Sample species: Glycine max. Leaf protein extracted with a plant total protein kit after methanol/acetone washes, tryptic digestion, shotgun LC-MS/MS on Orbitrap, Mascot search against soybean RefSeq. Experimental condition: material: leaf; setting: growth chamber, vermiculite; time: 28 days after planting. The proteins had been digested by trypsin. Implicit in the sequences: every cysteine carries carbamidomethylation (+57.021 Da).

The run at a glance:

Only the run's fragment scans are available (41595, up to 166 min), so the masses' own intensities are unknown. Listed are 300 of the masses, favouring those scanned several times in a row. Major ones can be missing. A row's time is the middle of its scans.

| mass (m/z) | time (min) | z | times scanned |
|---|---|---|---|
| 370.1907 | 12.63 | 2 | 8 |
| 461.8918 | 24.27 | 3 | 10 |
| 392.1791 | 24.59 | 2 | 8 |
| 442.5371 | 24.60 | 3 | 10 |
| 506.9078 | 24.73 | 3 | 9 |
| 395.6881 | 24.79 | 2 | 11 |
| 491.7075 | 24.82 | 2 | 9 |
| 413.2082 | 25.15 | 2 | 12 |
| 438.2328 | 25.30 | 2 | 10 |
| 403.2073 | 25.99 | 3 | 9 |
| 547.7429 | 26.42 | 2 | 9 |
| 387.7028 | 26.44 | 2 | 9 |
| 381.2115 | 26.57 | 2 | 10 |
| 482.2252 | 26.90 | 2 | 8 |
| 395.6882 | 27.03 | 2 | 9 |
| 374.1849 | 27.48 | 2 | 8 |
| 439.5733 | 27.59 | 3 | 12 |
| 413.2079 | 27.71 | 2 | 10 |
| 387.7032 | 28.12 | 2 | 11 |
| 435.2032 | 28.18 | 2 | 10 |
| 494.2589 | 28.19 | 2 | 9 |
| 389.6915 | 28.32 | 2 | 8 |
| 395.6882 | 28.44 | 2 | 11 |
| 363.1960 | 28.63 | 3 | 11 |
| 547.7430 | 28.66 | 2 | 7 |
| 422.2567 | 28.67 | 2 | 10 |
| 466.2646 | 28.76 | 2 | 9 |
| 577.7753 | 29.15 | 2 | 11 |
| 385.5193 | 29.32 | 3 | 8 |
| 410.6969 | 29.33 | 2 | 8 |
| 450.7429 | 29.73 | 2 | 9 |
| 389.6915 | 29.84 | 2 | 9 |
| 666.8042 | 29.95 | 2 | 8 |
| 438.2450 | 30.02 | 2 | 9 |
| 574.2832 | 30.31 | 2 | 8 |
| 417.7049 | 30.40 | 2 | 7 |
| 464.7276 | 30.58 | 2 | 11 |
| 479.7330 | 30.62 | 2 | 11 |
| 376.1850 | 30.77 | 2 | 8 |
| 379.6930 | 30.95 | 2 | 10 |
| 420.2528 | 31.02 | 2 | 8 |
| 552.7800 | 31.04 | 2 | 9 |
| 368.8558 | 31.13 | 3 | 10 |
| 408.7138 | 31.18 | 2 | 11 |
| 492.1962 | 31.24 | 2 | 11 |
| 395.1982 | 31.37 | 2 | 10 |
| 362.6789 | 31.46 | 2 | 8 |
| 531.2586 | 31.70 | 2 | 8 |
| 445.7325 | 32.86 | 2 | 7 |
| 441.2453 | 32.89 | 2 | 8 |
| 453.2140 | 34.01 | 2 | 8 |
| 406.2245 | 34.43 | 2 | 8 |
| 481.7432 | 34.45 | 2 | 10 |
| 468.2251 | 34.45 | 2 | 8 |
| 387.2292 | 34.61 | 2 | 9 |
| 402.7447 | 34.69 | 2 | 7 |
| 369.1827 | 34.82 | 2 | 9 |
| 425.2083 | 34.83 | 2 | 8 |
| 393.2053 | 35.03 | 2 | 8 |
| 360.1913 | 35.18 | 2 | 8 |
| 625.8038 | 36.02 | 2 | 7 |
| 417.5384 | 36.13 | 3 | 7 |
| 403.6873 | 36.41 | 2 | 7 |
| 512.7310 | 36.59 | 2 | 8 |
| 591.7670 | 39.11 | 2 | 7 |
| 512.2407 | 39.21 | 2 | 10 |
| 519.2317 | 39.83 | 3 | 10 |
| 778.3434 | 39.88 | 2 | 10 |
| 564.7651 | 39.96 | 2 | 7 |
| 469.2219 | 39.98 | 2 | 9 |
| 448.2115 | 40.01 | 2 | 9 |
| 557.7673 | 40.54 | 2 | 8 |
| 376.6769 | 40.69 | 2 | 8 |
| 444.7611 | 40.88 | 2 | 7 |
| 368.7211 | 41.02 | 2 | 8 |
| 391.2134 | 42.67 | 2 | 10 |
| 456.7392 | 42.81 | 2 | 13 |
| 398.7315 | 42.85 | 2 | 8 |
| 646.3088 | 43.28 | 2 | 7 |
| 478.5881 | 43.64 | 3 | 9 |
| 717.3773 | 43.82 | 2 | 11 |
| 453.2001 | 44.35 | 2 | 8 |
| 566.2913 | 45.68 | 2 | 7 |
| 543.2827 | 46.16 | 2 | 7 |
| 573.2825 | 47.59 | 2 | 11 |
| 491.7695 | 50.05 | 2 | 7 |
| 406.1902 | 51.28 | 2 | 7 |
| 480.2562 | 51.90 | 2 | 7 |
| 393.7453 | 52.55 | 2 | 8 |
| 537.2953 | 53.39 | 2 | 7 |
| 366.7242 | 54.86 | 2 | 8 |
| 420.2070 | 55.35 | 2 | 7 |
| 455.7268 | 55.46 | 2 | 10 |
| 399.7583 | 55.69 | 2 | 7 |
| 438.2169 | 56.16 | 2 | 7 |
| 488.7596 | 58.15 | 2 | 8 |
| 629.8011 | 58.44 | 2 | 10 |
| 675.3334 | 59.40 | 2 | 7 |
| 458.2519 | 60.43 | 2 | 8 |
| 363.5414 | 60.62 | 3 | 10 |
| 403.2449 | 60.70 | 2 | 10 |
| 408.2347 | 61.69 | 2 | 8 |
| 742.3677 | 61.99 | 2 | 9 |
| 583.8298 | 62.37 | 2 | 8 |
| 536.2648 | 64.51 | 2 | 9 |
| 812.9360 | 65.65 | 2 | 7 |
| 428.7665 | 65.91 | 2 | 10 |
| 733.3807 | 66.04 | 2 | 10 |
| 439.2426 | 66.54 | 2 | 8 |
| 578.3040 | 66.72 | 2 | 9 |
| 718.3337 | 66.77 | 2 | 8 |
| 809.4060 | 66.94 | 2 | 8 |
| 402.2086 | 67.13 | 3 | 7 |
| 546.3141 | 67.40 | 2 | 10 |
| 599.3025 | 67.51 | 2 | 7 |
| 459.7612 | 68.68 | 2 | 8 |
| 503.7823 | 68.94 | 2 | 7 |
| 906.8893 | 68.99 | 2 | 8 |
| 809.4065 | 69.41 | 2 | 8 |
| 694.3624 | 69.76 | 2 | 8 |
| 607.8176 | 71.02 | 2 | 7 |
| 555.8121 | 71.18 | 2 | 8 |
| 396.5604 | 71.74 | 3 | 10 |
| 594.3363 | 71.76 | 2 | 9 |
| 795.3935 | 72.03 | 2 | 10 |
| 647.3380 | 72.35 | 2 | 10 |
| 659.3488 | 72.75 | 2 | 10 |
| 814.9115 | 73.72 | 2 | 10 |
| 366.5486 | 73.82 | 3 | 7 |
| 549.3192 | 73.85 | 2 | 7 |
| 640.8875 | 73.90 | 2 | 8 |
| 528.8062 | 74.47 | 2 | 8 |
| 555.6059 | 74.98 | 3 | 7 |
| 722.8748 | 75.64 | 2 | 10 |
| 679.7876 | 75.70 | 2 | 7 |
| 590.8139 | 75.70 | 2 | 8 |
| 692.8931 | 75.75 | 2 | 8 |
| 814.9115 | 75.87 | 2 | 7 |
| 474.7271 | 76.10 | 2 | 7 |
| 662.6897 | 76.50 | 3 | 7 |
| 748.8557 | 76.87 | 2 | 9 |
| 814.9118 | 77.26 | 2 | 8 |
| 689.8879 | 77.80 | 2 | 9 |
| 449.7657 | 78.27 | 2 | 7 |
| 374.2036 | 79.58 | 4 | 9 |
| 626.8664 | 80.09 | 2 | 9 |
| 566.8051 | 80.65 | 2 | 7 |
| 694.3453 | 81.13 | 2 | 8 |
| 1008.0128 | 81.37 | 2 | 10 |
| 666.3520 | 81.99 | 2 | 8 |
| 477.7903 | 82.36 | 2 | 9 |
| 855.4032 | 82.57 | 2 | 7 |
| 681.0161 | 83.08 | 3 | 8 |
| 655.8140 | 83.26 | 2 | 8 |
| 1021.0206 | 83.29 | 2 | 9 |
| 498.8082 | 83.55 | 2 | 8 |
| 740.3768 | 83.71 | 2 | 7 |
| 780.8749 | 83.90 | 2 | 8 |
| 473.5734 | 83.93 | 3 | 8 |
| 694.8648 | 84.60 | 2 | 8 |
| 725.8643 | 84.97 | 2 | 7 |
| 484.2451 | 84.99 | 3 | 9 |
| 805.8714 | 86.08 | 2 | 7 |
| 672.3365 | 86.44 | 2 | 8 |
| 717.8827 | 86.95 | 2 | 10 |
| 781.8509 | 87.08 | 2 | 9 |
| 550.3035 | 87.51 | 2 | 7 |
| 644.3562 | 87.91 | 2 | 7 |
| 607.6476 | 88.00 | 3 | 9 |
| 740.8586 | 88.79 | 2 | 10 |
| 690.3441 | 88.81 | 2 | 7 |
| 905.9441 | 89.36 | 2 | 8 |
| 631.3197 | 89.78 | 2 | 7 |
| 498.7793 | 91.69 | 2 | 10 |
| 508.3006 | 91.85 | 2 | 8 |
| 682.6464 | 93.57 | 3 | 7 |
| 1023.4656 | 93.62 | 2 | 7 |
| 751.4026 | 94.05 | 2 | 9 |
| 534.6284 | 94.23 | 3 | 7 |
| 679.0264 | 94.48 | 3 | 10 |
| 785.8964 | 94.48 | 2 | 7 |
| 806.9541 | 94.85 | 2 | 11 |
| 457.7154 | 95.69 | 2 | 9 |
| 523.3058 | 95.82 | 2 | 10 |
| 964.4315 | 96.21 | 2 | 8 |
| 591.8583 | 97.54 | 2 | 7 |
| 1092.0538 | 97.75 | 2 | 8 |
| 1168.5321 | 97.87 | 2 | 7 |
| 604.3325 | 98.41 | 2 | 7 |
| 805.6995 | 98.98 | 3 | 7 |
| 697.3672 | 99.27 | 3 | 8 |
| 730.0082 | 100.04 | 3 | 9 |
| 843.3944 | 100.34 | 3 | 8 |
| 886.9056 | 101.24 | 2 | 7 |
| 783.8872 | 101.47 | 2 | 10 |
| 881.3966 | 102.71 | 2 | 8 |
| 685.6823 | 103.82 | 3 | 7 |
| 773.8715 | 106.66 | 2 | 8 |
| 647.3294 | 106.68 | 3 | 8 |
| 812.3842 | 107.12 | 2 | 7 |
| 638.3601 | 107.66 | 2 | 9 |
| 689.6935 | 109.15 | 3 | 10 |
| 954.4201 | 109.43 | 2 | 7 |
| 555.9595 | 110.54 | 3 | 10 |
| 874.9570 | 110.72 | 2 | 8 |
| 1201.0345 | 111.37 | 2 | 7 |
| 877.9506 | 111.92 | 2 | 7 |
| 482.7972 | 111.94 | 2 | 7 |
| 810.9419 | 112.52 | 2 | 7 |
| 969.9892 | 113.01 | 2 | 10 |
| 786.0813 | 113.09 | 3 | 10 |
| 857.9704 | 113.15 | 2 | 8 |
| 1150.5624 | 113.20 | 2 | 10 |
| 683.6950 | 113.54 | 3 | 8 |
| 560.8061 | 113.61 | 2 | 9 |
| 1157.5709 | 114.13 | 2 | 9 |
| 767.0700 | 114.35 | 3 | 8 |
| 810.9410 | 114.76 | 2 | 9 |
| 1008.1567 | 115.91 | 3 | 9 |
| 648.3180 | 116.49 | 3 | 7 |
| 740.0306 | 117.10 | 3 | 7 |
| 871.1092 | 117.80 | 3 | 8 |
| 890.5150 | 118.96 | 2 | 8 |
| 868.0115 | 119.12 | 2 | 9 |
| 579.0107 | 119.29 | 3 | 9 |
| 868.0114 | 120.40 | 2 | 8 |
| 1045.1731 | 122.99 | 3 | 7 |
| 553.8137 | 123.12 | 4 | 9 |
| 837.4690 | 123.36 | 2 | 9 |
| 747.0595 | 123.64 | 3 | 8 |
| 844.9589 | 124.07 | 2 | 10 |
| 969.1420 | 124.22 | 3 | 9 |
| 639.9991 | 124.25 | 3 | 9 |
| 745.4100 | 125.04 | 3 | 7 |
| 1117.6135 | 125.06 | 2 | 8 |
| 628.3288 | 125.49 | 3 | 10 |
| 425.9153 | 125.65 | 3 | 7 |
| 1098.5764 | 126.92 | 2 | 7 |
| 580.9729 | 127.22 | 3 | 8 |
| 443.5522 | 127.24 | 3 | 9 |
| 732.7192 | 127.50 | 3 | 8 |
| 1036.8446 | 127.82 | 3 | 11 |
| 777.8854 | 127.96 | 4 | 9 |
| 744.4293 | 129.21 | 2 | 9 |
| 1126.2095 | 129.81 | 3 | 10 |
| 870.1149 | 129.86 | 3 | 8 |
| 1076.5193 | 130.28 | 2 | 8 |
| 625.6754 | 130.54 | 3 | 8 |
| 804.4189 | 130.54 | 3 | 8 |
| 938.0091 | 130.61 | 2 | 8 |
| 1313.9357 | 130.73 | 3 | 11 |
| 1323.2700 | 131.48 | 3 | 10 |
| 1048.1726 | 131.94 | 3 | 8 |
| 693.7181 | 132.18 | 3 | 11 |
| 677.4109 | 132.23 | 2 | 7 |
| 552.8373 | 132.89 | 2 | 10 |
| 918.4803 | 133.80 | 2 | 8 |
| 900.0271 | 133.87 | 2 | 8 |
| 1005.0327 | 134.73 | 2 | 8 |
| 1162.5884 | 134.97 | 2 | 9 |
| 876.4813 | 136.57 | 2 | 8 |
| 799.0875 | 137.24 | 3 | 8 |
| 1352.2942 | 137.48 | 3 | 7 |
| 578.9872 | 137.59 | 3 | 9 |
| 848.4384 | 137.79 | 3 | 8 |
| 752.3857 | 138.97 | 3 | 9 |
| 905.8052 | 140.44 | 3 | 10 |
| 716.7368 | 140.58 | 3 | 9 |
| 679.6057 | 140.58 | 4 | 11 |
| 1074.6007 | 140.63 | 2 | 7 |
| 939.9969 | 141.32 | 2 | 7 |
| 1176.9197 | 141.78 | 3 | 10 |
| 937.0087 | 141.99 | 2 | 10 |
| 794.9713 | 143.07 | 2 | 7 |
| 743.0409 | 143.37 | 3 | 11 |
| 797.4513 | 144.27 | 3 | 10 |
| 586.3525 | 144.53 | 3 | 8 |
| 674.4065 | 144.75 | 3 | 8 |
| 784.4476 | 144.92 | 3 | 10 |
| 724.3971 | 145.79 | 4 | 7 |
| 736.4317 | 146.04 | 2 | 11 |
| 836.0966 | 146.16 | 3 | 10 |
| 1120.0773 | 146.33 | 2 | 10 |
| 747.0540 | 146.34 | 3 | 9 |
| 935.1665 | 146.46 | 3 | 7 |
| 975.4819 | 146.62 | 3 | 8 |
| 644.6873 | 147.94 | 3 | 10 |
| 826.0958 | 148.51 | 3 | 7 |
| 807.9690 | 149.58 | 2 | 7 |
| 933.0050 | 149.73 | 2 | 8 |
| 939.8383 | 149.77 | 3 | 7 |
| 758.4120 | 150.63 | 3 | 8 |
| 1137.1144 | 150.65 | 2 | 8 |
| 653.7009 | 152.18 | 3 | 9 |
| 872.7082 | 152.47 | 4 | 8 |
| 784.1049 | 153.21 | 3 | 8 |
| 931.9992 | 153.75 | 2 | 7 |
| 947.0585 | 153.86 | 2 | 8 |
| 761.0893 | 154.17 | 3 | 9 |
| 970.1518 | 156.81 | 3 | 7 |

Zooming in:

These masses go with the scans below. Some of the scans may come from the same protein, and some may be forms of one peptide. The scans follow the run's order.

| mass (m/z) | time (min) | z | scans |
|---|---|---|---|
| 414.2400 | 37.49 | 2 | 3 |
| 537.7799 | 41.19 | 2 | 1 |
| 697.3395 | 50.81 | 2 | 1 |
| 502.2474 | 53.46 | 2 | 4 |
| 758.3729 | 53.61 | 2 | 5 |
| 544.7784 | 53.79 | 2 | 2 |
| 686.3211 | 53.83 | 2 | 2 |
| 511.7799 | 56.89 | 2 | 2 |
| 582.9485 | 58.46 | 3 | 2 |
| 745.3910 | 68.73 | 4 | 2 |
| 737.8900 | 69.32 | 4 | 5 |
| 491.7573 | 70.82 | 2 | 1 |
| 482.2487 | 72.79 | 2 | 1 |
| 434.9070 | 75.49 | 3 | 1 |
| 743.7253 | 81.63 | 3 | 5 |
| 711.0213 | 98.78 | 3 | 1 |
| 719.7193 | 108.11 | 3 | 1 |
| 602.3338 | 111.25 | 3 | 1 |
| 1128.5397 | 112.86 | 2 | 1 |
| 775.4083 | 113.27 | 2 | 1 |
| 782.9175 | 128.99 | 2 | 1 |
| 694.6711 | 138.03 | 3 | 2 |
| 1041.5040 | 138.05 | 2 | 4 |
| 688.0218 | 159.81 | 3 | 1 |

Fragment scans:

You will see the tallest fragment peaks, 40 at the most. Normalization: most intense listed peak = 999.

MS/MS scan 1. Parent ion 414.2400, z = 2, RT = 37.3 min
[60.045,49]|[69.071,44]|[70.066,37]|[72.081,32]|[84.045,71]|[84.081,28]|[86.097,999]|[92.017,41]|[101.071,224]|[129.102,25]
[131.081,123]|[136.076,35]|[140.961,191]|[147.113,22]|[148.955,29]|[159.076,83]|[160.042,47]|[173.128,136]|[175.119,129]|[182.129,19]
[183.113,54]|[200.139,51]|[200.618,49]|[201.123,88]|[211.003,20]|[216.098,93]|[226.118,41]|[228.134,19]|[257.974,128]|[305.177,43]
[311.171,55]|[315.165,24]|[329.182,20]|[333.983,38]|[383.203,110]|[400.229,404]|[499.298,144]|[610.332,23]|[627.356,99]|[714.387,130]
Proposed sequence: ISQVPQR [0.99]
From: NADP-dependent oxidoreductase domain-containing protein (CHR2, I1MQN7)
Interpreted peaks:
60.045  imm(S)
70.066  imm(P)
72.081  imm(V)
84.045  imm(Q-NH3)
86.097  imm(L/I)
101.071  imm(Q)
173.128  a2+
175.119  y1+
183.113  b2-H2O+
200.139  int(QV-CO)
201.123  b2+
216.098  int(SQ)
226.118  int(PQ)
228.134  int(QV)
311.171  b3-H2O+
315.165  int(SQV)
329.182  b3+
383.203  y3-NH3+
400.229  y3+
499.298  y4+
610.332  y5-NH3+
627.356  y5+
714.387  y6+

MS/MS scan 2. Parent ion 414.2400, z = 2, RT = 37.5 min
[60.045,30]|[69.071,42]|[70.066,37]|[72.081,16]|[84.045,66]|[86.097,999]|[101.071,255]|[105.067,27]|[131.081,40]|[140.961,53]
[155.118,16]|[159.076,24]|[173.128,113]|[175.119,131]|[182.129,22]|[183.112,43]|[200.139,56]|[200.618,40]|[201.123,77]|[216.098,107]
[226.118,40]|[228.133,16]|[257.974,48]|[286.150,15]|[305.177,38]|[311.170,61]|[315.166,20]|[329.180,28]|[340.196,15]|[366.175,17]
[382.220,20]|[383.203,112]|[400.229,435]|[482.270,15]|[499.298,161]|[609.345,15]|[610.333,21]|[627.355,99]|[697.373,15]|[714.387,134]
Same precursor as scan 1 and at about the same time. Recurring here: that scan's b2+, b3+, y1+, y3+, y4+, y5+ and y6+.
Proposed sequence: ISQVPQR [0.99]
From: NADP-dependent oxidoreductase domain-containing protein (CHR2, I1MQN7)
Interpreted peaks:
60.045  imm(S)
70.066  imm(P)
72.081  imm(V)
84.045  imm(Q-NH3)
86.097  imm(L/I)
101.071  imm(Q)
173.128  a2+
175.119  y1+
183.112  b2-H2O+
200.139  int(QV-CO)
201.123  b2+
216.098  int(SQ)
226.118  int(PQ)
228.133  int(QV)
286.150  y2-NH3+
311.170  b3-H2O+
315.166  int(SQV)
329.180  b3+
382.220  y3-H2O+
383.203  y3-NH3+
400.229  y3+
482.270  y4-NH3+
499.298  y4+
610.333  y5-NH3+
627.355  y5+
714.387  y6+

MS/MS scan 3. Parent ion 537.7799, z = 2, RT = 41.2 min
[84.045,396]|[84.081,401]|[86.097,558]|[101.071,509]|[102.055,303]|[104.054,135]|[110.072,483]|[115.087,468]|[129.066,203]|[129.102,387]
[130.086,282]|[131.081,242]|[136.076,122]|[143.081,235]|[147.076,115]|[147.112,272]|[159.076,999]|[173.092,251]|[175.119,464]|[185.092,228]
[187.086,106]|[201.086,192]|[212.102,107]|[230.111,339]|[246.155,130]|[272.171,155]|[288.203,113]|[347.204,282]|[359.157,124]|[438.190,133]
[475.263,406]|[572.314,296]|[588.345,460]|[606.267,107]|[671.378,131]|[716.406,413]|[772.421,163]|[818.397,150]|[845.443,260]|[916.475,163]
Proposed sequence: TGAEQLQTAR [0.99]
From: t-SNARE coiled-coil homology domain-containing protein (LOC100809258, I1JGG9)
Interpreted peaks:
84.045  imm(E-H2O)
86.097  imm(L/I)
101.071  imm(Q)
102.055  imm(E)
129.066  int(GA)
131.081  a2+
159.076  b2+
173.092  int(TA)
175.119  y1+
201.086  int(AE)
212.102  b3-H2O+
230.111  b3+
246.155  y2+
347.204  y3+
359.157  b4+
475.263  y4+
588.345  y5+
716.406  y6+
845.443  y7+
916.475  y8+

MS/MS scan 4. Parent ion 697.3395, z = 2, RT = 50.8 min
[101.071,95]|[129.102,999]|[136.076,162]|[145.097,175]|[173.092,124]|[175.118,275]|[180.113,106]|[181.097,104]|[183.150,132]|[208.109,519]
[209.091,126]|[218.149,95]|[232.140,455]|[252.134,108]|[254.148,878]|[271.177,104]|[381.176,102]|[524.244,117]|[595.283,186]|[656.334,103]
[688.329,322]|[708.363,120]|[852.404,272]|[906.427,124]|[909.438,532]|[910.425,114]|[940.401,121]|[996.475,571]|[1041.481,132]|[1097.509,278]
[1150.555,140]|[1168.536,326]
Proposed sequence: QPATSGGSIAYEGR [0.99]
From: AT-hook motif nuclear-localized protein (LOC100809675, I1JRT6)
Interpreted peaks:
101.071  a1+
136.076  imm(Y)
145.097  int(AT-CO)
173.092  int(AT)
175.118  y1+
208.109  b2-H2O+
209.091  b2-NH3+
232.140  y2+
381.176  b4-NH3+
524.244  y4+
595.283  y5+
688.329  parent-H2O++
708.363  y6+
852.404  y8+
909.438  y9+
996.475  y10+
1097.509  y11+
1150.555  y12-H2O+
1168.536  y12+

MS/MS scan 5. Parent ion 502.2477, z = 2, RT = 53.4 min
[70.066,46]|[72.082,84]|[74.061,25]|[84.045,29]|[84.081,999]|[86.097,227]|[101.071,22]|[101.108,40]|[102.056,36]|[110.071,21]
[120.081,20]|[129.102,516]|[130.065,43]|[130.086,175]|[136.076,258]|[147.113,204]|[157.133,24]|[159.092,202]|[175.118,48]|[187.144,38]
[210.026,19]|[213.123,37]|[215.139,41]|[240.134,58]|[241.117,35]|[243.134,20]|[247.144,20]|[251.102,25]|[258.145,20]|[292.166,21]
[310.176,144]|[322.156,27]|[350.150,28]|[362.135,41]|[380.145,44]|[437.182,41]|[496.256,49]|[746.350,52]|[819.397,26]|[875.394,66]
Proposed sequence: KESYWYK [0.99]
From: Uncharacterized protein (GLYMA_10G042000, A0A0R0HXE9)
Interpreted peaks:
84.045  imm(E-H2O)
84.081  imm(K-NH3)
101.108  a1+
102.056  imm(E)
129.102  y1-H2O+
130.086  y1-NH3+
136.076  imm(Y)
147.113  y1+
159.092  imm(W)
240.134  b2-H2O+
241.117  b2-NH3+
258.145  b2+
292.166  y2-H2O+
310.176  y2+
362.135  int(ESY-H2O)
380.145  int(ESY)
437.182  int(SYW)
496.256  y3+
746.350  y5+
875.394  y6+

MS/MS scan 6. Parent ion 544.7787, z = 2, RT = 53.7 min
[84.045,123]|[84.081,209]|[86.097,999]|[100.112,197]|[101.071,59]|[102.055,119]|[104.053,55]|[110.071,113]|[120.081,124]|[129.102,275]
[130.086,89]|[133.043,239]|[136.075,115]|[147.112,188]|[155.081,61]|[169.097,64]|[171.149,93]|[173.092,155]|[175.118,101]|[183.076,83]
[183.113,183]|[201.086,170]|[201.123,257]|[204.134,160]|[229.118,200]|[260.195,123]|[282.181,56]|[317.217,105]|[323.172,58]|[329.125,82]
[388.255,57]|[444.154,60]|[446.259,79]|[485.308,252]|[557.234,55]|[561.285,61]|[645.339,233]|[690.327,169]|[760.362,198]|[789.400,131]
Proposed sequence: EAVVEDGEIK [0.99]
From: Ubiquitin thioesterase (LOC100803170, I1ME83)
Interpreted peaks:
84.045  imm(E-H2O)
84.081  imm(K-NH3)
86.097  imm(L/I)
102.055  a1+
129.102  y1-H2O+
130.086  y1-NH3+
147.112  y1+
173.092  a2+
183.076  b2-H2O+
201.086  b2+
260.195  y2+
446.259  y4+
561.285  y5+
690.327  y6+
789.400  y7+

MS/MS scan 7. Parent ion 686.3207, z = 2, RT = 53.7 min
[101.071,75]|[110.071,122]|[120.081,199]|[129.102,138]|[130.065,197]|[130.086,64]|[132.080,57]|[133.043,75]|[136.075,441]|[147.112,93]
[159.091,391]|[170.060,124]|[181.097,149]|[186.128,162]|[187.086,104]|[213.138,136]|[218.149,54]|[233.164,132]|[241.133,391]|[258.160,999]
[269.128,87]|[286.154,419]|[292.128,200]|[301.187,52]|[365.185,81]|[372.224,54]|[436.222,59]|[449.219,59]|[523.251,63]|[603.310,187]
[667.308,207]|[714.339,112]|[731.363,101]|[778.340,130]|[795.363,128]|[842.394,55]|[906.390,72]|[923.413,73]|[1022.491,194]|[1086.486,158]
Proposed sequence: WVYQQGSSAM[Oxidation]AK [0.99]
From: NADP-dependent oxidoreductase domain-containing protein (CHR2, I1MQN7)
Interpreted peaks:
101.071  imm(Q)
129.102  y1-H2O+
130.086  y1-NH3+
136.075  imm(Y)
147.112  y1+
159.091  imm(W)
218.149  y2+
258.160  a2+
286.154  b2+
292.128  int(YQ)
301.187  y3-CH4SO+
365.185  y3+
372.224  y4-CH4SO+
436.222  y4+
449.219  b3+
523.251  y5+
603.310  y7-CH4SO+
667.308  y7+
731.363  y8-CH4SO+
778.340  y8-NH3+
795.363  y8+
906.390  y9-NH3+
923.413  y9+
1022.491  y10-CH4SO+
1086.486  y10+

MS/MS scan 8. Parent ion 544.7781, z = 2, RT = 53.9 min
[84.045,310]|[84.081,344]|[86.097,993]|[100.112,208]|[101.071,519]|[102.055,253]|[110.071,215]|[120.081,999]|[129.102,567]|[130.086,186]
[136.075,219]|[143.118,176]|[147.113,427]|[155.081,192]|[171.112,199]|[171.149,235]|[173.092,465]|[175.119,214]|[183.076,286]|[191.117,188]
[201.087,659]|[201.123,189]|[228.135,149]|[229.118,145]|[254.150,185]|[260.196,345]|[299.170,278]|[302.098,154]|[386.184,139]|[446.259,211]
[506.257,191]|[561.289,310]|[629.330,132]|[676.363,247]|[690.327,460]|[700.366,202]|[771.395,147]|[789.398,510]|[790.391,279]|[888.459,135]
Same precursor as scan 6 and at about the same time. Recurring here: that scan's b2+, y1+, y2+, y4+, y5+, y6+ and y7+.
Proposed sequence: EAVVEDGEIK [0.99]
From: Ubiquitin thioesterase (LOC100803170, I1ME83)
Interpreted peaks:
84.045  imm(E-H2O)
84.081  imm(K-NH3)
86.097  imm(L/I)
102.055  a1+
129.102  y1-H2O+
130.086  y1-NH3+
143.118  int(AV-CO)
147.113  y1+
171.112  int(AV)
173.092  a2+
183.076  b2-H2O+
201.087  b2+
201.123  int(VE-CO)
229.118  int(VE)
260.196  y2+
302.098  int(EDG)
446.259  y4+
561.289  y5+
690.327  y6+
771.395  y7-H2O+
789.398  y7+
888.459  y8+

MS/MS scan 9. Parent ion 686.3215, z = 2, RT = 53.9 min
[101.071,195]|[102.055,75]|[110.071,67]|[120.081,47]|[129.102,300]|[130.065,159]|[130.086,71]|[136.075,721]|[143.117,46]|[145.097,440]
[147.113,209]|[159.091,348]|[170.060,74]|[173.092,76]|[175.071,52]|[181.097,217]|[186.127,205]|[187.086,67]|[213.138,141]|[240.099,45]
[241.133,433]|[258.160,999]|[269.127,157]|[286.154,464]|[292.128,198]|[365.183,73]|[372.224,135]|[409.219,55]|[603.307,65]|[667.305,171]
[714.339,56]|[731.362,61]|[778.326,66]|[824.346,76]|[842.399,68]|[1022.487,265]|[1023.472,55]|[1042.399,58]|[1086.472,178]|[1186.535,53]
The same precursor as scan 7 and at about the same time. Recurring here: that scan's b2+, y1+, y3+, y7+ and y10+.
Proposed sequence: WVYQQGSSAM[Oxidation]AK [0.90]
From: NADP-dependent oxidoreductase domain-containing protein (CHR2, I1MQN7)
Interpreted peaks:
101.071  imm(Q)
129.102  y1-H2O+
130.086  y1-NH3+
136.075  imm(Y)
147.113  y1+
159.091  imm(W)
175.071  int(SS)
258.160  a2+
286.154  b2+
292.128  int(YQ)
365.183  y3+
372.224  y4-CH4SO+
603.307  y7-CH4SO+
667.305  y7+
731.362  y8-CH4SO+
1022.487  y10-CH4SO+
1086.472  y10+

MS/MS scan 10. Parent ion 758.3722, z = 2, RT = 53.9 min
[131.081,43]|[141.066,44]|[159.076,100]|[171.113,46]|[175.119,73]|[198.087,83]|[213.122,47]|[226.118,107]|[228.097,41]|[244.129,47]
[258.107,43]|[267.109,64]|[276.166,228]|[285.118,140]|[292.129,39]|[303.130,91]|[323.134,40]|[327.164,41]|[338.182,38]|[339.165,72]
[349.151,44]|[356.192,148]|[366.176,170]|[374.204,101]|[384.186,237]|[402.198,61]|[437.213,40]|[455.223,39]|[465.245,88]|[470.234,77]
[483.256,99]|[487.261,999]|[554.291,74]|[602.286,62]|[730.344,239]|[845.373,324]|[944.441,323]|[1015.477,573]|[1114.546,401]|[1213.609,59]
Proposed sequence: GTGSVVAVDQDPNTR [0.99]
From: Uncharacterized protein (GLYMA_10G042000, A0A0R0HXE9)
Interpreted peaks:
131.081  a2+
141.066  b2-H2O+
159.076  b2+
171.113  int(VA)
175.119  y1+
198.087  b3-H2O+
226.118  int(GSV-H2O)
244.129  int(GSV)
276.166  y2+
285.118  b4-H2O+
303.130  b4+
374.204  a5+
384.186  b5-H2O+
402.198  b5+
470.234  y4-NH3+
483.256  b6-H2O+
487.261  y4+
554.291  b7-H2O+
602.286  y5+
730.344  y6+
845.373  y7+
944.441  y8+
1015.477  y9+
1114.546  y10+
1213.609  y11+

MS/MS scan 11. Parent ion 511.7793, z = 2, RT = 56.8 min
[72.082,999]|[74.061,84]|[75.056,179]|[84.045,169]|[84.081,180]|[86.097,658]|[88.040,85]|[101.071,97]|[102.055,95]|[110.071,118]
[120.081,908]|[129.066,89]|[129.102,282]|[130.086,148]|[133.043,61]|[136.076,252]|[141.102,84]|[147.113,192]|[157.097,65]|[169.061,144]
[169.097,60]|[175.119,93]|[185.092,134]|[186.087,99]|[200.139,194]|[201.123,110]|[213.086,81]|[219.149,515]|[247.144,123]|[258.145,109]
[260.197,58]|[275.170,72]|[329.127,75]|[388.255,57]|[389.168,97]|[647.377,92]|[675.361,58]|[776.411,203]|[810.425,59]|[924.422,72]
Proposed sequence: FVTSAEIQK [0.99]
From: Ubiquitin thioesterase (LOC100803170, I1ME83)
Interpreted peaks:
72.082  imm(V)
74.061  imm(T)
84.045  imm(E-H2O)
84.081  imm(K-NH3)
86.097  imm(L/I)
101.071  imm(Q)
102.055  imm(E)
120.081  imm(F)
129.102  y1-H2O+
130.086  y1-NH3+
147.113  y1+
201.123  int(VT)
219.149  a2+
247.144  b2+
258.145  y2-NH3+
275.170  y2+
388.255  y3+
389.168  int(TSAE)
675.361  y6+
776.411  y7+

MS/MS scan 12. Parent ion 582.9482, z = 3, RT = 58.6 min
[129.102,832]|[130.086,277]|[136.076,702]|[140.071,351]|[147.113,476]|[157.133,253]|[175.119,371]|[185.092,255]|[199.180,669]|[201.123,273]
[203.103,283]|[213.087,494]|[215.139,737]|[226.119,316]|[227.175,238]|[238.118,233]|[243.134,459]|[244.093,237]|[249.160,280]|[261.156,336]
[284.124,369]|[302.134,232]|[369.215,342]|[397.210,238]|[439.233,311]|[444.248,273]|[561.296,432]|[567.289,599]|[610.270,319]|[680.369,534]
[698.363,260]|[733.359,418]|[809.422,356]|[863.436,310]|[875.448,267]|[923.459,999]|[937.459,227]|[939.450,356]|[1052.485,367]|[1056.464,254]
Proposed sequence: ETALLYDDQHSAAANK [0.90]
From: Aminopeptidase (LOC100798014, I1K8E3)
Interpreted peaks:
129.102  y1-H2O+
130.086  y1-NH3+
136.076  imm(Y)
147.113  y1+
203.103  a2+
213.087  b2-H2O+
261.156  y2+
284.124  b3-H2O+
302.134  b3+
397.210  b4-H2O+
561.296  y6+
610.270  y11++
698.363  y7+
1056.464  y10+

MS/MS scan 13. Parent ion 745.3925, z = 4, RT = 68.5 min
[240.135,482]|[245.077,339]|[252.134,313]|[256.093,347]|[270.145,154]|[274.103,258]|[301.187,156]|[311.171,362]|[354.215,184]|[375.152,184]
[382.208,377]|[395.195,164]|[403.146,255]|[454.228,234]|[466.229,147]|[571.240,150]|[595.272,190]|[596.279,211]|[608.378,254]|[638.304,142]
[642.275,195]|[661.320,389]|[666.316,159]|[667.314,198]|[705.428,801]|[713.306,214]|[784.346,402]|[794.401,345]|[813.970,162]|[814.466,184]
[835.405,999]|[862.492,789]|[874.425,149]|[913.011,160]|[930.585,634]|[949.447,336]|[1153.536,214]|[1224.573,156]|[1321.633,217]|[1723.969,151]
Proposed sequence: ASDEPAAAAPATTTPPAEAEAKPKPPPIGPK [0.90]
From: a variant or close relative of Uncharacterized protein (GLYMA_10G042000, A0A0R0HXE9)
Interpreted peaks:
240.135  int(PAA)
245.077  int(DE)
252.134  int(PAT-H2O)
256.093  b3-H2O+
270.145  int(PAT)
274.103  b3+
301.187  y3+
311.171  int(PAAA)
375.152  a4+
382.208  int(PAAAA)
395.195  int(PPAE)
403.146  b4+
466.229  int(PPAEA)
571.240  b6+
595.272  int(PPAEAE)
608.378  y6+
642.275  b7+
705.428  y7+
713.306  b8+
784.346  b9+
813.970  y16++
814.466  y16++ isotope
862.492  y17++
913.011  y18++
930.585  y9+
1723.969  y17+

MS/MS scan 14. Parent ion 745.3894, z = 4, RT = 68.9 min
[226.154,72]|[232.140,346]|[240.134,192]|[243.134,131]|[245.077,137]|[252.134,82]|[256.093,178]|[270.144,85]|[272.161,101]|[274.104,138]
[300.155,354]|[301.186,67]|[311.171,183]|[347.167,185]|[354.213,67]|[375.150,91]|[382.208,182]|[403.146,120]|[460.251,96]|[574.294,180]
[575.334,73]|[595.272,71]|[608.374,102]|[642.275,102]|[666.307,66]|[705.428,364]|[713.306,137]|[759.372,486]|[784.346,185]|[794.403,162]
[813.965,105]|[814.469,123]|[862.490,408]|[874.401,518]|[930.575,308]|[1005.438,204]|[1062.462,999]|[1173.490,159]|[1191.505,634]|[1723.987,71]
Same precursor as scan 13 and at about the same time. Shared peaks include scan 13's b9+, y3+, y6+, y7+, y9+, y16++, y17+ and y17++.
Proposed sequence: ASDEPAAAAPATTTPPAEAEAKPKPPPIGPK [0.90]
From: a variant or close relative of Uncharacterized protein (GLYMA_10G042000, A0A0R0HXE9)
Interpreted peaks:
226.154  y2-H2O+
240.134  int(PAA)
252.134  int(PAT-H2O)
256.093  b3-H2O+
270.144  int(PAT)
274.104  b3+
300.155  int(TTP)
301.186  y3+
311.171  int(PAAA)
375.150  a4+
382.208  int(PAAAA)
403.146  b4+
575.334  y17+++
595.272  int(PPAEAE)
608.374  y6+
642.275  b7+
705.428  y7+
713.306  b8+
784.346  b9+
813.965  y16++
814.469  y16++ isotope
862.490  y17++
930.575  y9+
1723.987  y17+

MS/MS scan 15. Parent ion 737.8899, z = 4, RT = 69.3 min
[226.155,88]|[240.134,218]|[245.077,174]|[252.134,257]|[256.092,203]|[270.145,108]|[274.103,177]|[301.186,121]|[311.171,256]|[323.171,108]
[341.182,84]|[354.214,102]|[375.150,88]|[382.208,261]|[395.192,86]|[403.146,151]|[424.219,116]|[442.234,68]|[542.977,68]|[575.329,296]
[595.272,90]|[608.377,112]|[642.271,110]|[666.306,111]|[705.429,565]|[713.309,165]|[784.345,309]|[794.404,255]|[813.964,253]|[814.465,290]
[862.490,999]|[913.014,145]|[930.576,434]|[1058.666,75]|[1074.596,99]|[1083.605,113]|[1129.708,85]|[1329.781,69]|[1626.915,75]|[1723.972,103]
Proposed sequence: ASDEPAAAAPATATPPAEAEAKPKPPPIGPK [0.99]
From: Uncharacterized protein (GLYMA_10G042000, A0A0R0HXE9)
Interpreted peaks:
226.155  y2-H2O+
240.134  int(PAA)
245.077  int(DE)
252.134  int(PAT-H2O)
256.092  b3-H2O+
270.145  int(PAT)
274.103  b3+
301.186  y3+
311.171  int(PAAA)
341.182  int(APAT)
375.150  a4+
382.208  int(PAAAA)
395.192  int(PPAE)
403.146  b4+
542.977  y16+++
575.329  y17+++
595.272  int(PPAEAE)
608.377  y6+
642.271  b7+
705.429  y7+
713.309  b8+
784.345  b9+
813.964  y16++
814.465  y16++ isotope
862.490  y17++
913.014  y18++
930.576  y9+
1058.666  y10+
1074.596  y22-NH3++
1129.708  y11+
1329.781  y13+
1626.915  y16+
1723.972  y17+

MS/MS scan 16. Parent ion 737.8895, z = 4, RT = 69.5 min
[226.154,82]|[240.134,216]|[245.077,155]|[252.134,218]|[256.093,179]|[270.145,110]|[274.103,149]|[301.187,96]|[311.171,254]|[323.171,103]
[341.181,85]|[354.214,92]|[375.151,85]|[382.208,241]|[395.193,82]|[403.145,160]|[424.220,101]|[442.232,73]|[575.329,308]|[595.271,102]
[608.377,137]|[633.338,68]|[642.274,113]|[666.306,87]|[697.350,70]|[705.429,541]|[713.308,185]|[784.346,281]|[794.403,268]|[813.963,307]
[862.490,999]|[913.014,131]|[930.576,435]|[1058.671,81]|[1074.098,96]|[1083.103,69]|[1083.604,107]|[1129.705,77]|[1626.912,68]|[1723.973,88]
The same precursor as scan 15 and at about the same time. The peaks in common include scan 15's y10+, y11+, y16+, y16++, y17+, y17++, y17+++ and y18++.
Proposed sequence: ASDEPAAAAPATATPPAEAEAKPKPPPIGPK [0.90]
From: Uncharacterized protein (GLYMA_10G042000, A0A0R0HXE9)
Interpreted peaks:
226.154  y2-H2O+
240.134  int(PAA)
245.077  int(DE)
252.134  int(PAT-H2O)
256.093  b3-H2O+
270.145  int(PAT)
274.103  b3+
301.187  y3+
311.171  int(PAAA)
341.181  int(APAT)
375.151  a4+
382.208  int(PAAAA)
395.193  int(PPAE)
403.145  b4+
442.232  int(PATAT)
575.329  y17+++
595.271  int(PPAEAE)
608.377  y6+
642.274  b7+
705.429  y7+
713.308  b8+
784.346  b9+
813.963  y16++
862.490  y17++
913.014  y18++
930.576  y9+
1058.671  y10+
1074.098  y22-H2O++
1083.103  y22++
1083.604  y22++ isotope
1129.705  y11+
1626.912  y16+
1723.973  y17+

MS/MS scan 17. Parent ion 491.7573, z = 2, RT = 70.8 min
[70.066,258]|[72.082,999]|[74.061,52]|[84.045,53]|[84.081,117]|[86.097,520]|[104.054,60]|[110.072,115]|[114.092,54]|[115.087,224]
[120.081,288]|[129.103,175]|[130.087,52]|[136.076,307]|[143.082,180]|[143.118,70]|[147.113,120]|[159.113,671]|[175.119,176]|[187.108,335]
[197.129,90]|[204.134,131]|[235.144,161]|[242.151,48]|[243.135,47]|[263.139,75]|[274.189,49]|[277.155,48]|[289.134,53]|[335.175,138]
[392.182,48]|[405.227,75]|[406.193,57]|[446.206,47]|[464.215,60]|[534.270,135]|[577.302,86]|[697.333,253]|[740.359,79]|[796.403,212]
Proposed sequence: SVVYEVMR [0.90]
From: Allene oxide synthase, chloroplastic-like (CYP74A1, I1KKQ1)
Interpreted peaks:
72.082  imm(V)
84.045  imm(E-H2O)
104.054  imm(M)
136.076  imm(Y)
159.113  a2+
175.119  y1+
187.108  b2+
235.144  int(VY-CO)
263.139  int(VY)
289.134  y2-NH3+
392.182  int(VYE)
405.227  y3+
534.270  y4+
697.333  y5+
796.403  y6+
Probably co-isolated: AAVYLEMGK/2 at m/z 491.26, with b2+ 143.082, y1+ 147.113, y2+ 204.134, b3+ 242.151, y3+ 335.175, y4+ 464.215, y5+ 577.302

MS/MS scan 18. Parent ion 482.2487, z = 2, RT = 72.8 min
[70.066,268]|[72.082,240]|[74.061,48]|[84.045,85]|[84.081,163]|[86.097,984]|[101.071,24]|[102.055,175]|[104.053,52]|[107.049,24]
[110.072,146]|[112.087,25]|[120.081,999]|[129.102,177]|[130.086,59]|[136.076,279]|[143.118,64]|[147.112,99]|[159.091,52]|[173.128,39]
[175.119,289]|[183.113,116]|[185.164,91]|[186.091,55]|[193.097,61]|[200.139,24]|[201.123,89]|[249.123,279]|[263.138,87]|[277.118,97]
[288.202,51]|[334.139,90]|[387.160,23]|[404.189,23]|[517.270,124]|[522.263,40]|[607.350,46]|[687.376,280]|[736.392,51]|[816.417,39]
Proposed sequence: FEGILNDR [0.99]
From: Aminopeptidase (LOC100798014, I1K8E3)
Interpreted peaks:
84.045  imm(E-H2O)
86.097  imm(L/I)
102.055  imm(E)
112.087  imm(R-NH3)
120.081  imm(F)
175.119  y1+
249.123  a2+
277.118  b2+
334.139  b3+
387.160  y3-NH3+
404.189  y3+
517.270  y4+
687.376  y6+
816.417  y7+

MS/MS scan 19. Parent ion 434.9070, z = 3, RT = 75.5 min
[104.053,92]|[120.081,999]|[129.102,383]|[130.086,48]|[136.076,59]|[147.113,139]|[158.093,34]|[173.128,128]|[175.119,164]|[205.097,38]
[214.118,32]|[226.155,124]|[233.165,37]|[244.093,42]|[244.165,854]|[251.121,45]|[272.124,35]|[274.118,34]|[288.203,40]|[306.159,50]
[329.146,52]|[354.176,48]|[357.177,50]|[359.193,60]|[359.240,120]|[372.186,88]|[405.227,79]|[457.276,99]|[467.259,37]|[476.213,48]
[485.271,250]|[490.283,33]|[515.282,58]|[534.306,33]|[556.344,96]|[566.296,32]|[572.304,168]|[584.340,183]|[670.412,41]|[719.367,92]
Proposed sequence: KGGELVFGGVDPK [0.99]
From: Aspartic proteinase (LOC100785602, K7KGI6)
Interpreted peaks:
120.081  imm(F)
129.102  y1-H2O+
130.086  y1-NH3+
147.113  y1+
205.097  int(FG)
214.118  int(GGV)
226.155  y2-H2O+
244.093  int(GGE)
244.165  y2+
272.124  int(GVD)
329.146  int(GGVD)
354.176  b4-H2O+
357.177  int(GGEL)
359.193  y3+
372.186  b4+
457.276  a5+
467.259  b5-H2O+
485.271  b5+
515.282  y5+
556.344  a6+
572.304  y6+
584.340  b6+
719.367  y7+

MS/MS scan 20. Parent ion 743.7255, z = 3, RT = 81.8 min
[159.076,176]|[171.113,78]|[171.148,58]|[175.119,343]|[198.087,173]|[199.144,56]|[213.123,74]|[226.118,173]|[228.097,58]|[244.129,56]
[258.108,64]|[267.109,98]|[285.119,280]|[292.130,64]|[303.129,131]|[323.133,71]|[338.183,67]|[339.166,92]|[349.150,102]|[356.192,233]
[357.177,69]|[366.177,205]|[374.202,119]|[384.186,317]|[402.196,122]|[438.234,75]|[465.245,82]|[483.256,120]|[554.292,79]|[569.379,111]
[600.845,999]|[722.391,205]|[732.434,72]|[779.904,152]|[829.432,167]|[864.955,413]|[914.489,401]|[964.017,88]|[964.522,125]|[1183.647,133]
Compared with scan 10, this peptide measures about 713.42 Da heavier. Shared peaks include that scan's b2+, b4+, b5+ and y1+.
Proposed sequence: GTGSVVAVDQDPNTRYPVVVR [0.99]
From: Uncharacterized protein (GLYMA_10G042000, A0A0R0HXE9)
Interpreted peaks:
159.076  b2+
171.113  int(VA)
171.148  int(VV-CO)
175.119  y1+
198.087  b3-H2O+
199.144  int(VV)
226.118  int(GSV-H2O)
244.129  int(GSV)
285.119  b4-H2O+
303.129  b4+
374.202  a5+
384.186  b5-H2O+
402.196  b5+
483.256  b6-H2O+
554.292  b7-H2O+
569.379  y5+
600.845  y10++
722.391  y12++
732.434  y6+
779.904  y13++
829.432  y14++
864.955  y15++
914.489  y16++
964.017  y17++
964.522  y17++ isotope
1183.647  y10-NH3+

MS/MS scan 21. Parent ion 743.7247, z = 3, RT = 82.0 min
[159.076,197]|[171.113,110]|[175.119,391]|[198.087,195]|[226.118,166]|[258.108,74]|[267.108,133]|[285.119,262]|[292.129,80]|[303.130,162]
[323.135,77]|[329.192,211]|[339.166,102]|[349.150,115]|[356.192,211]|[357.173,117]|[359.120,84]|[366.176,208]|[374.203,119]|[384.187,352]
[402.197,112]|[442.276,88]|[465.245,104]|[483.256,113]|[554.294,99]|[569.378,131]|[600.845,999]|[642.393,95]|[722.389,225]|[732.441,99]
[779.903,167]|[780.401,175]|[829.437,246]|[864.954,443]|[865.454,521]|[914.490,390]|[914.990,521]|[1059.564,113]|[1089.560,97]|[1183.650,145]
Same precursor as scan 20 and at about the same time. Recurring here: that scan's y5+, y6+, y10++, y12++, y13++, y14++, y15++ and y16++.
Proposed sequence: GTGSVVAVDQDPNTRYPVVVR [0.99]
From: Uncharacterized protein (GLYMA_10G042000, A0A0R0HXE9)
Interpreted peaks:
159.076  b2+
171.113  int(VA)
175.119  y1+
198.087  b3-H2O+
285.119  b4-H2O+
303.130  b4+
359.120  int(DQD)
374.203  a5+
384.187  b5-H2O+
402.197  b5+
483.256  b6-H2O+
554.294  b7-H2O+
569.378  y5+
600.845  y10++
722.389  y12++
732.441  y6+
779.903  y13++
780.401  y13++ isotope
829.437  y14++
864.954  y15++
865.454  y15++ isotope
914.490  y16++
914.990  y16++ isotope
1183.650  y10-NH3+

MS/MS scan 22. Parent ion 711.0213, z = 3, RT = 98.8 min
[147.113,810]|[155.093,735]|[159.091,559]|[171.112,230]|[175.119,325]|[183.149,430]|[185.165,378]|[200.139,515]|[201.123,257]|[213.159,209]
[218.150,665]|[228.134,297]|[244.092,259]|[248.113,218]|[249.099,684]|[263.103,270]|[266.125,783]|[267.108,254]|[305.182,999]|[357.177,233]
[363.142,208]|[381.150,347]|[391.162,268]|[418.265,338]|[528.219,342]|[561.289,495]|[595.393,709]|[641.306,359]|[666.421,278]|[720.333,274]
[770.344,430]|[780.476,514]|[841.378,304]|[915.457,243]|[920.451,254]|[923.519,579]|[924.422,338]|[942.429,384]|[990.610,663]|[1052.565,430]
Proposed sequence: HQDFIEATHEGSLTFLSAK [0.99]
From: Aspartic proteinase (LOC100785602, K7KGI6)
Interpreted peaks:
147.113  y1+
200.139  y2-H2O+
201.123  y2-NH3+
218.150  y2+
244.092  int(QD)
248.113  b2-H2O+
249.099  b2-NH3+
263.103  int(DF)
266.125  b2+
267.108  int(HE)
305.182  y3+
363.142  b3-H2O+
381.150  b3+
391.162  int(QDF)
418.265  y4+
528.219  b4+
641.306  b5+
770.344  b6+
841.378  b7+
923.519  y9+
924.422  b8-H2O+
942.429  b8+
1052.565  y10+

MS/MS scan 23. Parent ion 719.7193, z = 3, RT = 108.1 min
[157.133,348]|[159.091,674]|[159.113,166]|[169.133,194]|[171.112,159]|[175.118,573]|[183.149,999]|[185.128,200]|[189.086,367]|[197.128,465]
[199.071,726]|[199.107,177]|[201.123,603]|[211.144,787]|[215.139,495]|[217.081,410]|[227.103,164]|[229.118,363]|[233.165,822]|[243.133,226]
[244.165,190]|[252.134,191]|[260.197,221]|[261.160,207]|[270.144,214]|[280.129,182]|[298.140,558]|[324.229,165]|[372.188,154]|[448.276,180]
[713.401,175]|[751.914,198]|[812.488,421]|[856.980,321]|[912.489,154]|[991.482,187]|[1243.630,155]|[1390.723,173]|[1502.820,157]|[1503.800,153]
Proposed sequence: ESVEPLLEEYRPPGITSLK [0.90]
From: C2 domain-containing protein (LOC100798484, K7KCB9)
Interpreted peaks:
189.086  a2+
199.071  b2-H2O+
217.081  b2+
252.134  int(PPG)
260.197  y2+
298.140  b3-H2O+
324.229  int(PLL)
448.276  y4+
751.914  y13++
812.488  y8+
856.980  y15++
912.489  y16-H2O++
1502.820  y13+

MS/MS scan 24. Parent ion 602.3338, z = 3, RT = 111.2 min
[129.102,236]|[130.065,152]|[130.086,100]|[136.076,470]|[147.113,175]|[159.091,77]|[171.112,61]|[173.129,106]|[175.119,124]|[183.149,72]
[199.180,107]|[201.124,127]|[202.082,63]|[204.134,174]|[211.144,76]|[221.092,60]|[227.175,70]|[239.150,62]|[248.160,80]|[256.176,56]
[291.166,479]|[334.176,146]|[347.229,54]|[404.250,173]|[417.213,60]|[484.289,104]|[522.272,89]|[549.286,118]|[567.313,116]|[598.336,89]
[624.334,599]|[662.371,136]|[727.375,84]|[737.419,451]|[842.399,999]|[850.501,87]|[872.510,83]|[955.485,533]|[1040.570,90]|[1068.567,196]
Proposed sequence: VRLDNEDLILGYISGK [0.99]
From: Translation initiation factor IF-1, chloroplastic (infA, Q94KR7)
Interpreted peaks:
129.102  y1-H2O+
130.086  y1-NH3+
136.076  imm(Y)
147.113  y1+
171.112  int(LG)
173.129  int(IS-CO)
199.180  int(LI-CO)
201.124  int(IS)
204.134  y2+
221.092  int(GY)
227.175  int(LI)
239.150  b2-NH3+
256.176  b2+
291.166  y3+
334.176  int(LGY)
404.250  y4+
484.289  b4+
567.313  y5+
598.336  b5+
624.334  y6+
727.375  b6+
737.419  y7+
842.399  b7+
850.501  y8+
955.485  b8+
1040.570  a9+
1068.567  b9+

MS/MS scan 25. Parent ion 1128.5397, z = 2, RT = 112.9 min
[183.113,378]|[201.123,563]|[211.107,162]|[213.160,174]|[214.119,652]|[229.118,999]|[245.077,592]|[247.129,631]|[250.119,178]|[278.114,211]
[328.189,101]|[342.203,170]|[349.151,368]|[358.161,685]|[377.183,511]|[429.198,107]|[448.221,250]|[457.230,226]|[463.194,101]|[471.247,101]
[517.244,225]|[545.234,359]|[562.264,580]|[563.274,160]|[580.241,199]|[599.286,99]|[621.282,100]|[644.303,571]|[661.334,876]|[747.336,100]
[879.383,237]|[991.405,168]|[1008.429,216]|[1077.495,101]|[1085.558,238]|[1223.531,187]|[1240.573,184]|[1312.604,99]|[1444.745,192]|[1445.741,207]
Proposed sequence: VNYANVSTNNYALDEIVEVE [0.90]
From: Uncharacterized protein (GLYMA_10G042000, A0A0R0HXE9)
Interpreted peaks:
213.160  int(IV)
214.119  b2+
229.118  y2-H2O+
245.077  int(DE)
247.129  y2+
250.119  int(NY-CO)
278.114  int(NY)
328.189  int(VEV)
342.203  int(EIV)
349.151  int(NYA)
358.161  y3-H2O+
377.183  b3+
429.198  int(ALDE)
448.221  b4+
457.230  y4-H2O+
463.194  int(NYAN)
471.247  int(LDEI)
545.234  b5-NH3+
562.264  b5+
644.303  b6-NH3+
661.334  b6+
1077.495  b10+
1223.531  b11-NH3+
1240.573  b11+

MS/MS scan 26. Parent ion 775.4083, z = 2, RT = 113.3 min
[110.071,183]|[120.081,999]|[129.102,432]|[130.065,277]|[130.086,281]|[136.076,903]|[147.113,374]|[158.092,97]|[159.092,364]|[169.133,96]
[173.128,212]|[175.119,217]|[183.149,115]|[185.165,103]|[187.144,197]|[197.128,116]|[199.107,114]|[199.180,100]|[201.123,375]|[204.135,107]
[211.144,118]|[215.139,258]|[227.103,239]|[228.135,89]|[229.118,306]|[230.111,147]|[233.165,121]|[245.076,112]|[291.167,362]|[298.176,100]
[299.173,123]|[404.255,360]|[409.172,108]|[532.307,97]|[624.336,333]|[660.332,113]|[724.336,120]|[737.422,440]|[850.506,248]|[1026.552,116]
Relative to scan 24, this peptide measures about 255.18 Da lighter. Recurring here: scan 24's y1+, y2+, y3+, y4+, y6+, y7+ and y8+. Moved by the same mass: scan 24's b4+ to 229.118 (b2+ here).
Proposed sequence: LDNEDLILGYISGK [0.99]
From: Translation initiation factor IF-1, chloroplastic (infA, Q94KR7)
Interpreted peaks:
129.102  y1-H2O+
130.086  y1-NH3+
136.076  imm(Y)
147.113  y1+
201.123  a2+
204.135  y2+
229.118  b2+
245.076  int(ED)
291.167  y3+
404.255  y4+
624.336  y6+
737.422  y7+
850.506  y8+

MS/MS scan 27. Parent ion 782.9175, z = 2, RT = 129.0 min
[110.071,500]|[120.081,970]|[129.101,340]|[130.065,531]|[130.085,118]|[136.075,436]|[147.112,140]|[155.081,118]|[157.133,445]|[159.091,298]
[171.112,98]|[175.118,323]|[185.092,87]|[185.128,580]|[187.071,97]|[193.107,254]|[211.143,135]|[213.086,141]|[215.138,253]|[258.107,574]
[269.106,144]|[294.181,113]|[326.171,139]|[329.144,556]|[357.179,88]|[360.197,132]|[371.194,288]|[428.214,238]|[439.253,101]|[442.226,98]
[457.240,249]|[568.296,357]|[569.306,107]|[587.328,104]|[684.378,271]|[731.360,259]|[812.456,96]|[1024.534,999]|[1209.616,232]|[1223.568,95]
Proposed sequence: IAADAVPDLLEYFK [0.99]
From: Aminopeptidase (LOC100798014, I1K8E3)
Interpreted peaks:
120.081  imm(F)
129.101  y1-H2O+
130.085  y1-NH3+
136.075  imm(Y)
147.112  y1+
157.133  a2+
171.112  int(AV)
185.092  int(PD-CO)
185.128  b2+
187.071  int(AD)
213.086  int(PD)
258.107  int(AAD)
294.181  y2+
326.171  int(PDL)
329.144  int(AADA)
357.179  int(ADAV)
371.194  b4+
439.253  int(PDLL)
442.226  b5+
457.240  y3+
568.296  int(PDLLE)
731.360  int(PDLLEY)
812.456  y6+
1024.534  y8+

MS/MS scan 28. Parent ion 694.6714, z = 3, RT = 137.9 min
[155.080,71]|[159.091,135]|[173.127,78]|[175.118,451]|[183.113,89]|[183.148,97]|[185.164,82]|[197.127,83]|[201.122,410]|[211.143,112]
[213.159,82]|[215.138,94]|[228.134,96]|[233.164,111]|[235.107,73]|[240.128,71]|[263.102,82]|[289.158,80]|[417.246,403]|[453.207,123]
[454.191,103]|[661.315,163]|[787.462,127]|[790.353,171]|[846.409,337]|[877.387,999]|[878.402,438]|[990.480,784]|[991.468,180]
Proposed sequence: QNLDIFDFVLSEEDLER [0.90]
From: NADP-dependent oxidoreductase domain-containing protein (CHR2, I1MQN7)
Interpreted peaks:
173.127  int(LS-CO)
175.118  y1+
183.113  int(LS-H2O)
185.164  int(VL-CO)
201.122  int(LS)
213.159  int(VL)
228.134  int(NL)
235.107  int(FD-CO)
263.102  int(FD)
417.246  y3+
453.207  b4-H2O+
454.191  b4-NH3+
661.315  y5+
790.353  y6+
846.409  b7+
877.387  y7+
990.480  y8+

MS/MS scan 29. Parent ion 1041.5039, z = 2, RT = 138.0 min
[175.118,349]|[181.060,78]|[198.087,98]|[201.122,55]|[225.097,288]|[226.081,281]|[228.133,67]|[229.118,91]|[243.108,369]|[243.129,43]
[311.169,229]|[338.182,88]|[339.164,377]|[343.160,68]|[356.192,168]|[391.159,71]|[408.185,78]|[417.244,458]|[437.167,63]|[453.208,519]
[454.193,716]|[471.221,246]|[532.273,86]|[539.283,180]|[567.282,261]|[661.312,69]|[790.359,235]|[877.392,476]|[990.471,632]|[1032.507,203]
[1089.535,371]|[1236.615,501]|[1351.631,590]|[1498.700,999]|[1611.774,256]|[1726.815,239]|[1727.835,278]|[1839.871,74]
The same neutral mass as scan 28, in a different charge state and at about the same time. The peaks in common include that scan's y1+, y3+, y5+, y6+, y7+ and y8+.
Proposed sequence: QNLDIFDFVLSEEDLER [0.99]
From: NADP-dependent oxidoreductase domain-containing protein (CHR2, I1MQN7)
Interpreted peaks:
175.118  y1+
201.122  int(LS)
225.097  b2-H2O+
226.081  b2-NH3+
228.133  int(NL)
229.118  int(LD)
243.108  b2+
338.182  b3-H2O+
339.164  b3-NH3+
343.160  int(NLD)
356.192  b3+
417.244  y3+
453.208  b4-H2O+
454.193  b4-NH3+
471.221  b4+
532.273  y4+
567.282  b5-NH3+
661.312  y5+
790.359  y6+
877.392  y7+
990.471  y8+
1032.507  parent-H2O++
1089.535  y9+
1236.615  y10+
1351.631  y11+
1498.700  y12+
1611.774  y13+
1726.815  y14+

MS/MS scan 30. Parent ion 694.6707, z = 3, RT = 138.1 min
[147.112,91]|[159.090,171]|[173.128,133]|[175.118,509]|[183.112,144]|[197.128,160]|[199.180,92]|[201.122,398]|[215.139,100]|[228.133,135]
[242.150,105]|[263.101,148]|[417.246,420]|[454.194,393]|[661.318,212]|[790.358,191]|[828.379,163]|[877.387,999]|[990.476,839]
Same precursor as scan 28 and at about the same time. Shared peaks include scan 28's y1+, y3+, y5+, y6+, y7+ and y8+.
Proposed sequence: QNLDIFDFVLSEEDLER [0.90]
From: NADP-dependent oxidoreductase domain-containing protein (CHR2, I1MQN7)
Interpreted peaks:
173.128  int(LS-CO)
175.118  y1+
183.112  int(LS-H2O)
201.122  int(LS)
228.133  int(NL)
263.101  int(FD)
417.246  y3+
454.194  b4-NH3+
661.318  y5+
790.358  y6+
828.379  b7-H2O+
877.387  y7+
990.476  y8+

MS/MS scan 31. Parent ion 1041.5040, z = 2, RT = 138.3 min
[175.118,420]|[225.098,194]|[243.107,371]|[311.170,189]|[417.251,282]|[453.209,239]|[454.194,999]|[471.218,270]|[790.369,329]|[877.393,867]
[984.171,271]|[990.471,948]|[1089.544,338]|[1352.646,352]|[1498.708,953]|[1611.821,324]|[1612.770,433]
Same precursor as scan 29 and at about the same time. Recurring here: that scan's b4+, y1+, y3+, y6+, y7+, y8+, y9+ and y12+.
Proposed sequence: QNLDIFDFVLSEEDLER [0.99]
From: NADP-dependent oxidoreductase domain-containing protein (CHR2, I1MQN7)
Interpreted peaks:
175.118  y1+
225.098  b2-H2O+
243.107  b2+
417.251  y3+
453.209  b4-H2O+
454.194  b4-NH3+
471.218  b4+
790.369  y6+
877.393  y7+
990.471  y8+
1089.544  y9+
1498.708  y12+
1611.821  y13+

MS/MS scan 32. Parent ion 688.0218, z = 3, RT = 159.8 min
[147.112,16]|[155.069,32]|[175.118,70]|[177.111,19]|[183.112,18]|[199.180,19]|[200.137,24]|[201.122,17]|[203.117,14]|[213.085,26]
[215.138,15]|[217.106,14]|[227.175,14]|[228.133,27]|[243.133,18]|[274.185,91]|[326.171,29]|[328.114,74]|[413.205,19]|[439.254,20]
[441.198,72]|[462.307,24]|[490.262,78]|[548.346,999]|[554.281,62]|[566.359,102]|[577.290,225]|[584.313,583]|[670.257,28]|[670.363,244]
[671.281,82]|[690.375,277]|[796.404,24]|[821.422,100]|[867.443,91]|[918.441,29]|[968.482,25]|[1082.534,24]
Proposed sequence: DPDLILEALNFMLSSEVR [0.99]
From: Aminopeptidase (LOC100798014, I1K8E3)
Interpreted peaks:
175.118  y1+
213.085  b2+
274.185  y2+
326.171  int(PDL)
328.114  b3+
439.254  int(PDLI)
441.198  b4+
490.262  y4+
554.281  b5+
577.290  y5+
690.375  y6+
796.404  b7+
821.422  y7+
867.443  b8+
968.482  y8+
1082.534  y9+

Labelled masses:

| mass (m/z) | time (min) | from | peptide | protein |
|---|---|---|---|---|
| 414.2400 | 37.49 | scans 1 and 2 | ISQVPQR | CHR2 |
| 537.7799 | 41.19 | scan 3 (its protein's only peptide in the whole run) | TGAEQLQTAR | t-SNARE coiled-coil homology domain-containing protein (I1JGG9) (rests on one peptide) |
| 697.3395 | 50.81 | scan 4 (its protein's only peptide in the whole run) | QPATSGGSIAYEGR | AT-hook motif nuclear-localized protein (I1JRT6) (rests on one peptide) |
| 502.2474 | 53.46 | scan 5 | KESYWYK | Uncharacterized protein (A0A0R0HXE9) |
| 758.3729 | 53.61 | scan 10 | GTGSVVAVDQDPNTR | Uncharacterized protein (A0A0R0HXE9) |
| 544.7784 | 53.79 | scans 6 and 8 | EAVVEDGEIK | Ubiquitin thioesterase (I1ME83) |
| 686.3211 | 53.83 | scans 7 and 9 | WVYQQGSSAM[Oxidation]AK | CHR2 |
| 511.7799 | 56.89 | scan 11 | FVTSAEIQK | Ubiquitin thioesterase (I1ME83) |
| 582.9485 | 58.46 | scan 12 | ETALLYDDQHSAAANK | Aminopeptidase (I1K8E3) |
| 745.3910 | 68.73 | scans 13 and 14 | ASDEPAAAAPATTTPPAEAEAKPKPPPIGPK | a variant or close relative of Uncharacterized protein (A0A0R0HXE9) |
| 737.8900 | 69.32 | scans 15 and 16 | ASDEPAAAAPATATPPAEAEAKPKPPPIGPK | Uncharacterized protein (A0A0R0HXE9) |
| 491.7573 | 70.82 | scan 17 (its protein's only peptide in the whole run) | SVVYEVMR | CYP74A1 (rests on one peptide) |
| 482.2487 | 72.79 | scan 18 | FEGILNDR | Aminopeptidase (I1K8E3) |
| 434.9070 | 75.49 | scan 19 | KGGELVFGGVDPK | Aspartic proteinase (K7KGI6) |
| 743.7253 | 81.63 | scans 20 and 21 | GTGSVVAVDQDPNTRYPVVVR | Uncharacterized protein (A0A0R0HXE9) |
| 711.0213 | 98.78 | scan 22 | HQDFIEATHEGSLTFLSAK | Aspartic proteinase (K7KGI6) |
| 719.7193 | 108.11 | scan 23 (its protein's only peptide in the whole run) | ESVEPLLEEYRPPGITSLK | C2 domain-containing protein (K7KCB9) (rests on one peptide) |
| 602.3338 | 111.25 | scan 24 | VRLDNEDLILGYISGK | infA |
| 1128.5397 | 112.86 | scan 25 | VNYANVSTNNYALDEIVEVE | Uncharacterized protein (A0A0R0HXE9) |
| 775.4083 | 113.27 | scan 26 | LDNEDLILGYISGK | infA |
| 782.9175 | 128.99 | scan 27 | IAADAVPDLLEYFK | Aminopeptidase (I1K8E3) |
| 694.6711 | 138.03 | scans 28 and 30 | QNLDIFDFVLSEEDLER | CHR2 |
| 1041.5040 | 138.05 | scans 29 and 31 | QNLDIFDFVLSEEDLER | CHR2 |
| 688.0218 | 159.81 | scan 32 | DPDLILEALNFMLSSEVR | Aminopeptidase (I1K8E3) |

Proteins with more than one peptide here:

- Scans 1, 2, 7, 9, 28, 29, 30 and 31: 3 peptides of NADP-dependent oxidoreductase domain-containing protein (CHR2, I1MQN7). These scans cover residues 253-264 and 273-296 of its 322 residues.
- Scans 5, 10, 13, 14, 15, 16, 20, 21 and 25: 6 peptides of Uncharacterized protein (GLYMA_10G042000, A0A0R0HXE9) or of its close relatives.
- Scans 6, 8 and 11: 2 peptides of Ubiquitin thioesterase (LOC100803170, I1ME83). These scans cover residues 5-14 and 187-195 of its 301 residues.
- Scans 12, 18, 27 and 32: 4 peptides of Aminopeptidase (LOC100798014, I1K8E3). These scans cover residues 107-114, 283-298, 616-629 and 746-763 of its 873 residues.
- Scans 19 and 22: 2 peptides of Aspartic proteinase (LOC100785602, K7KGI6). These scans cover residues 170-188 and 235-247 of its 508 residues.
- Scans 24 and 26: 2 peptides of Translation initiation factor IF-1, chloroplastic (infA, Q94KR7). These scans cover residues 85-100 of its 138 residues.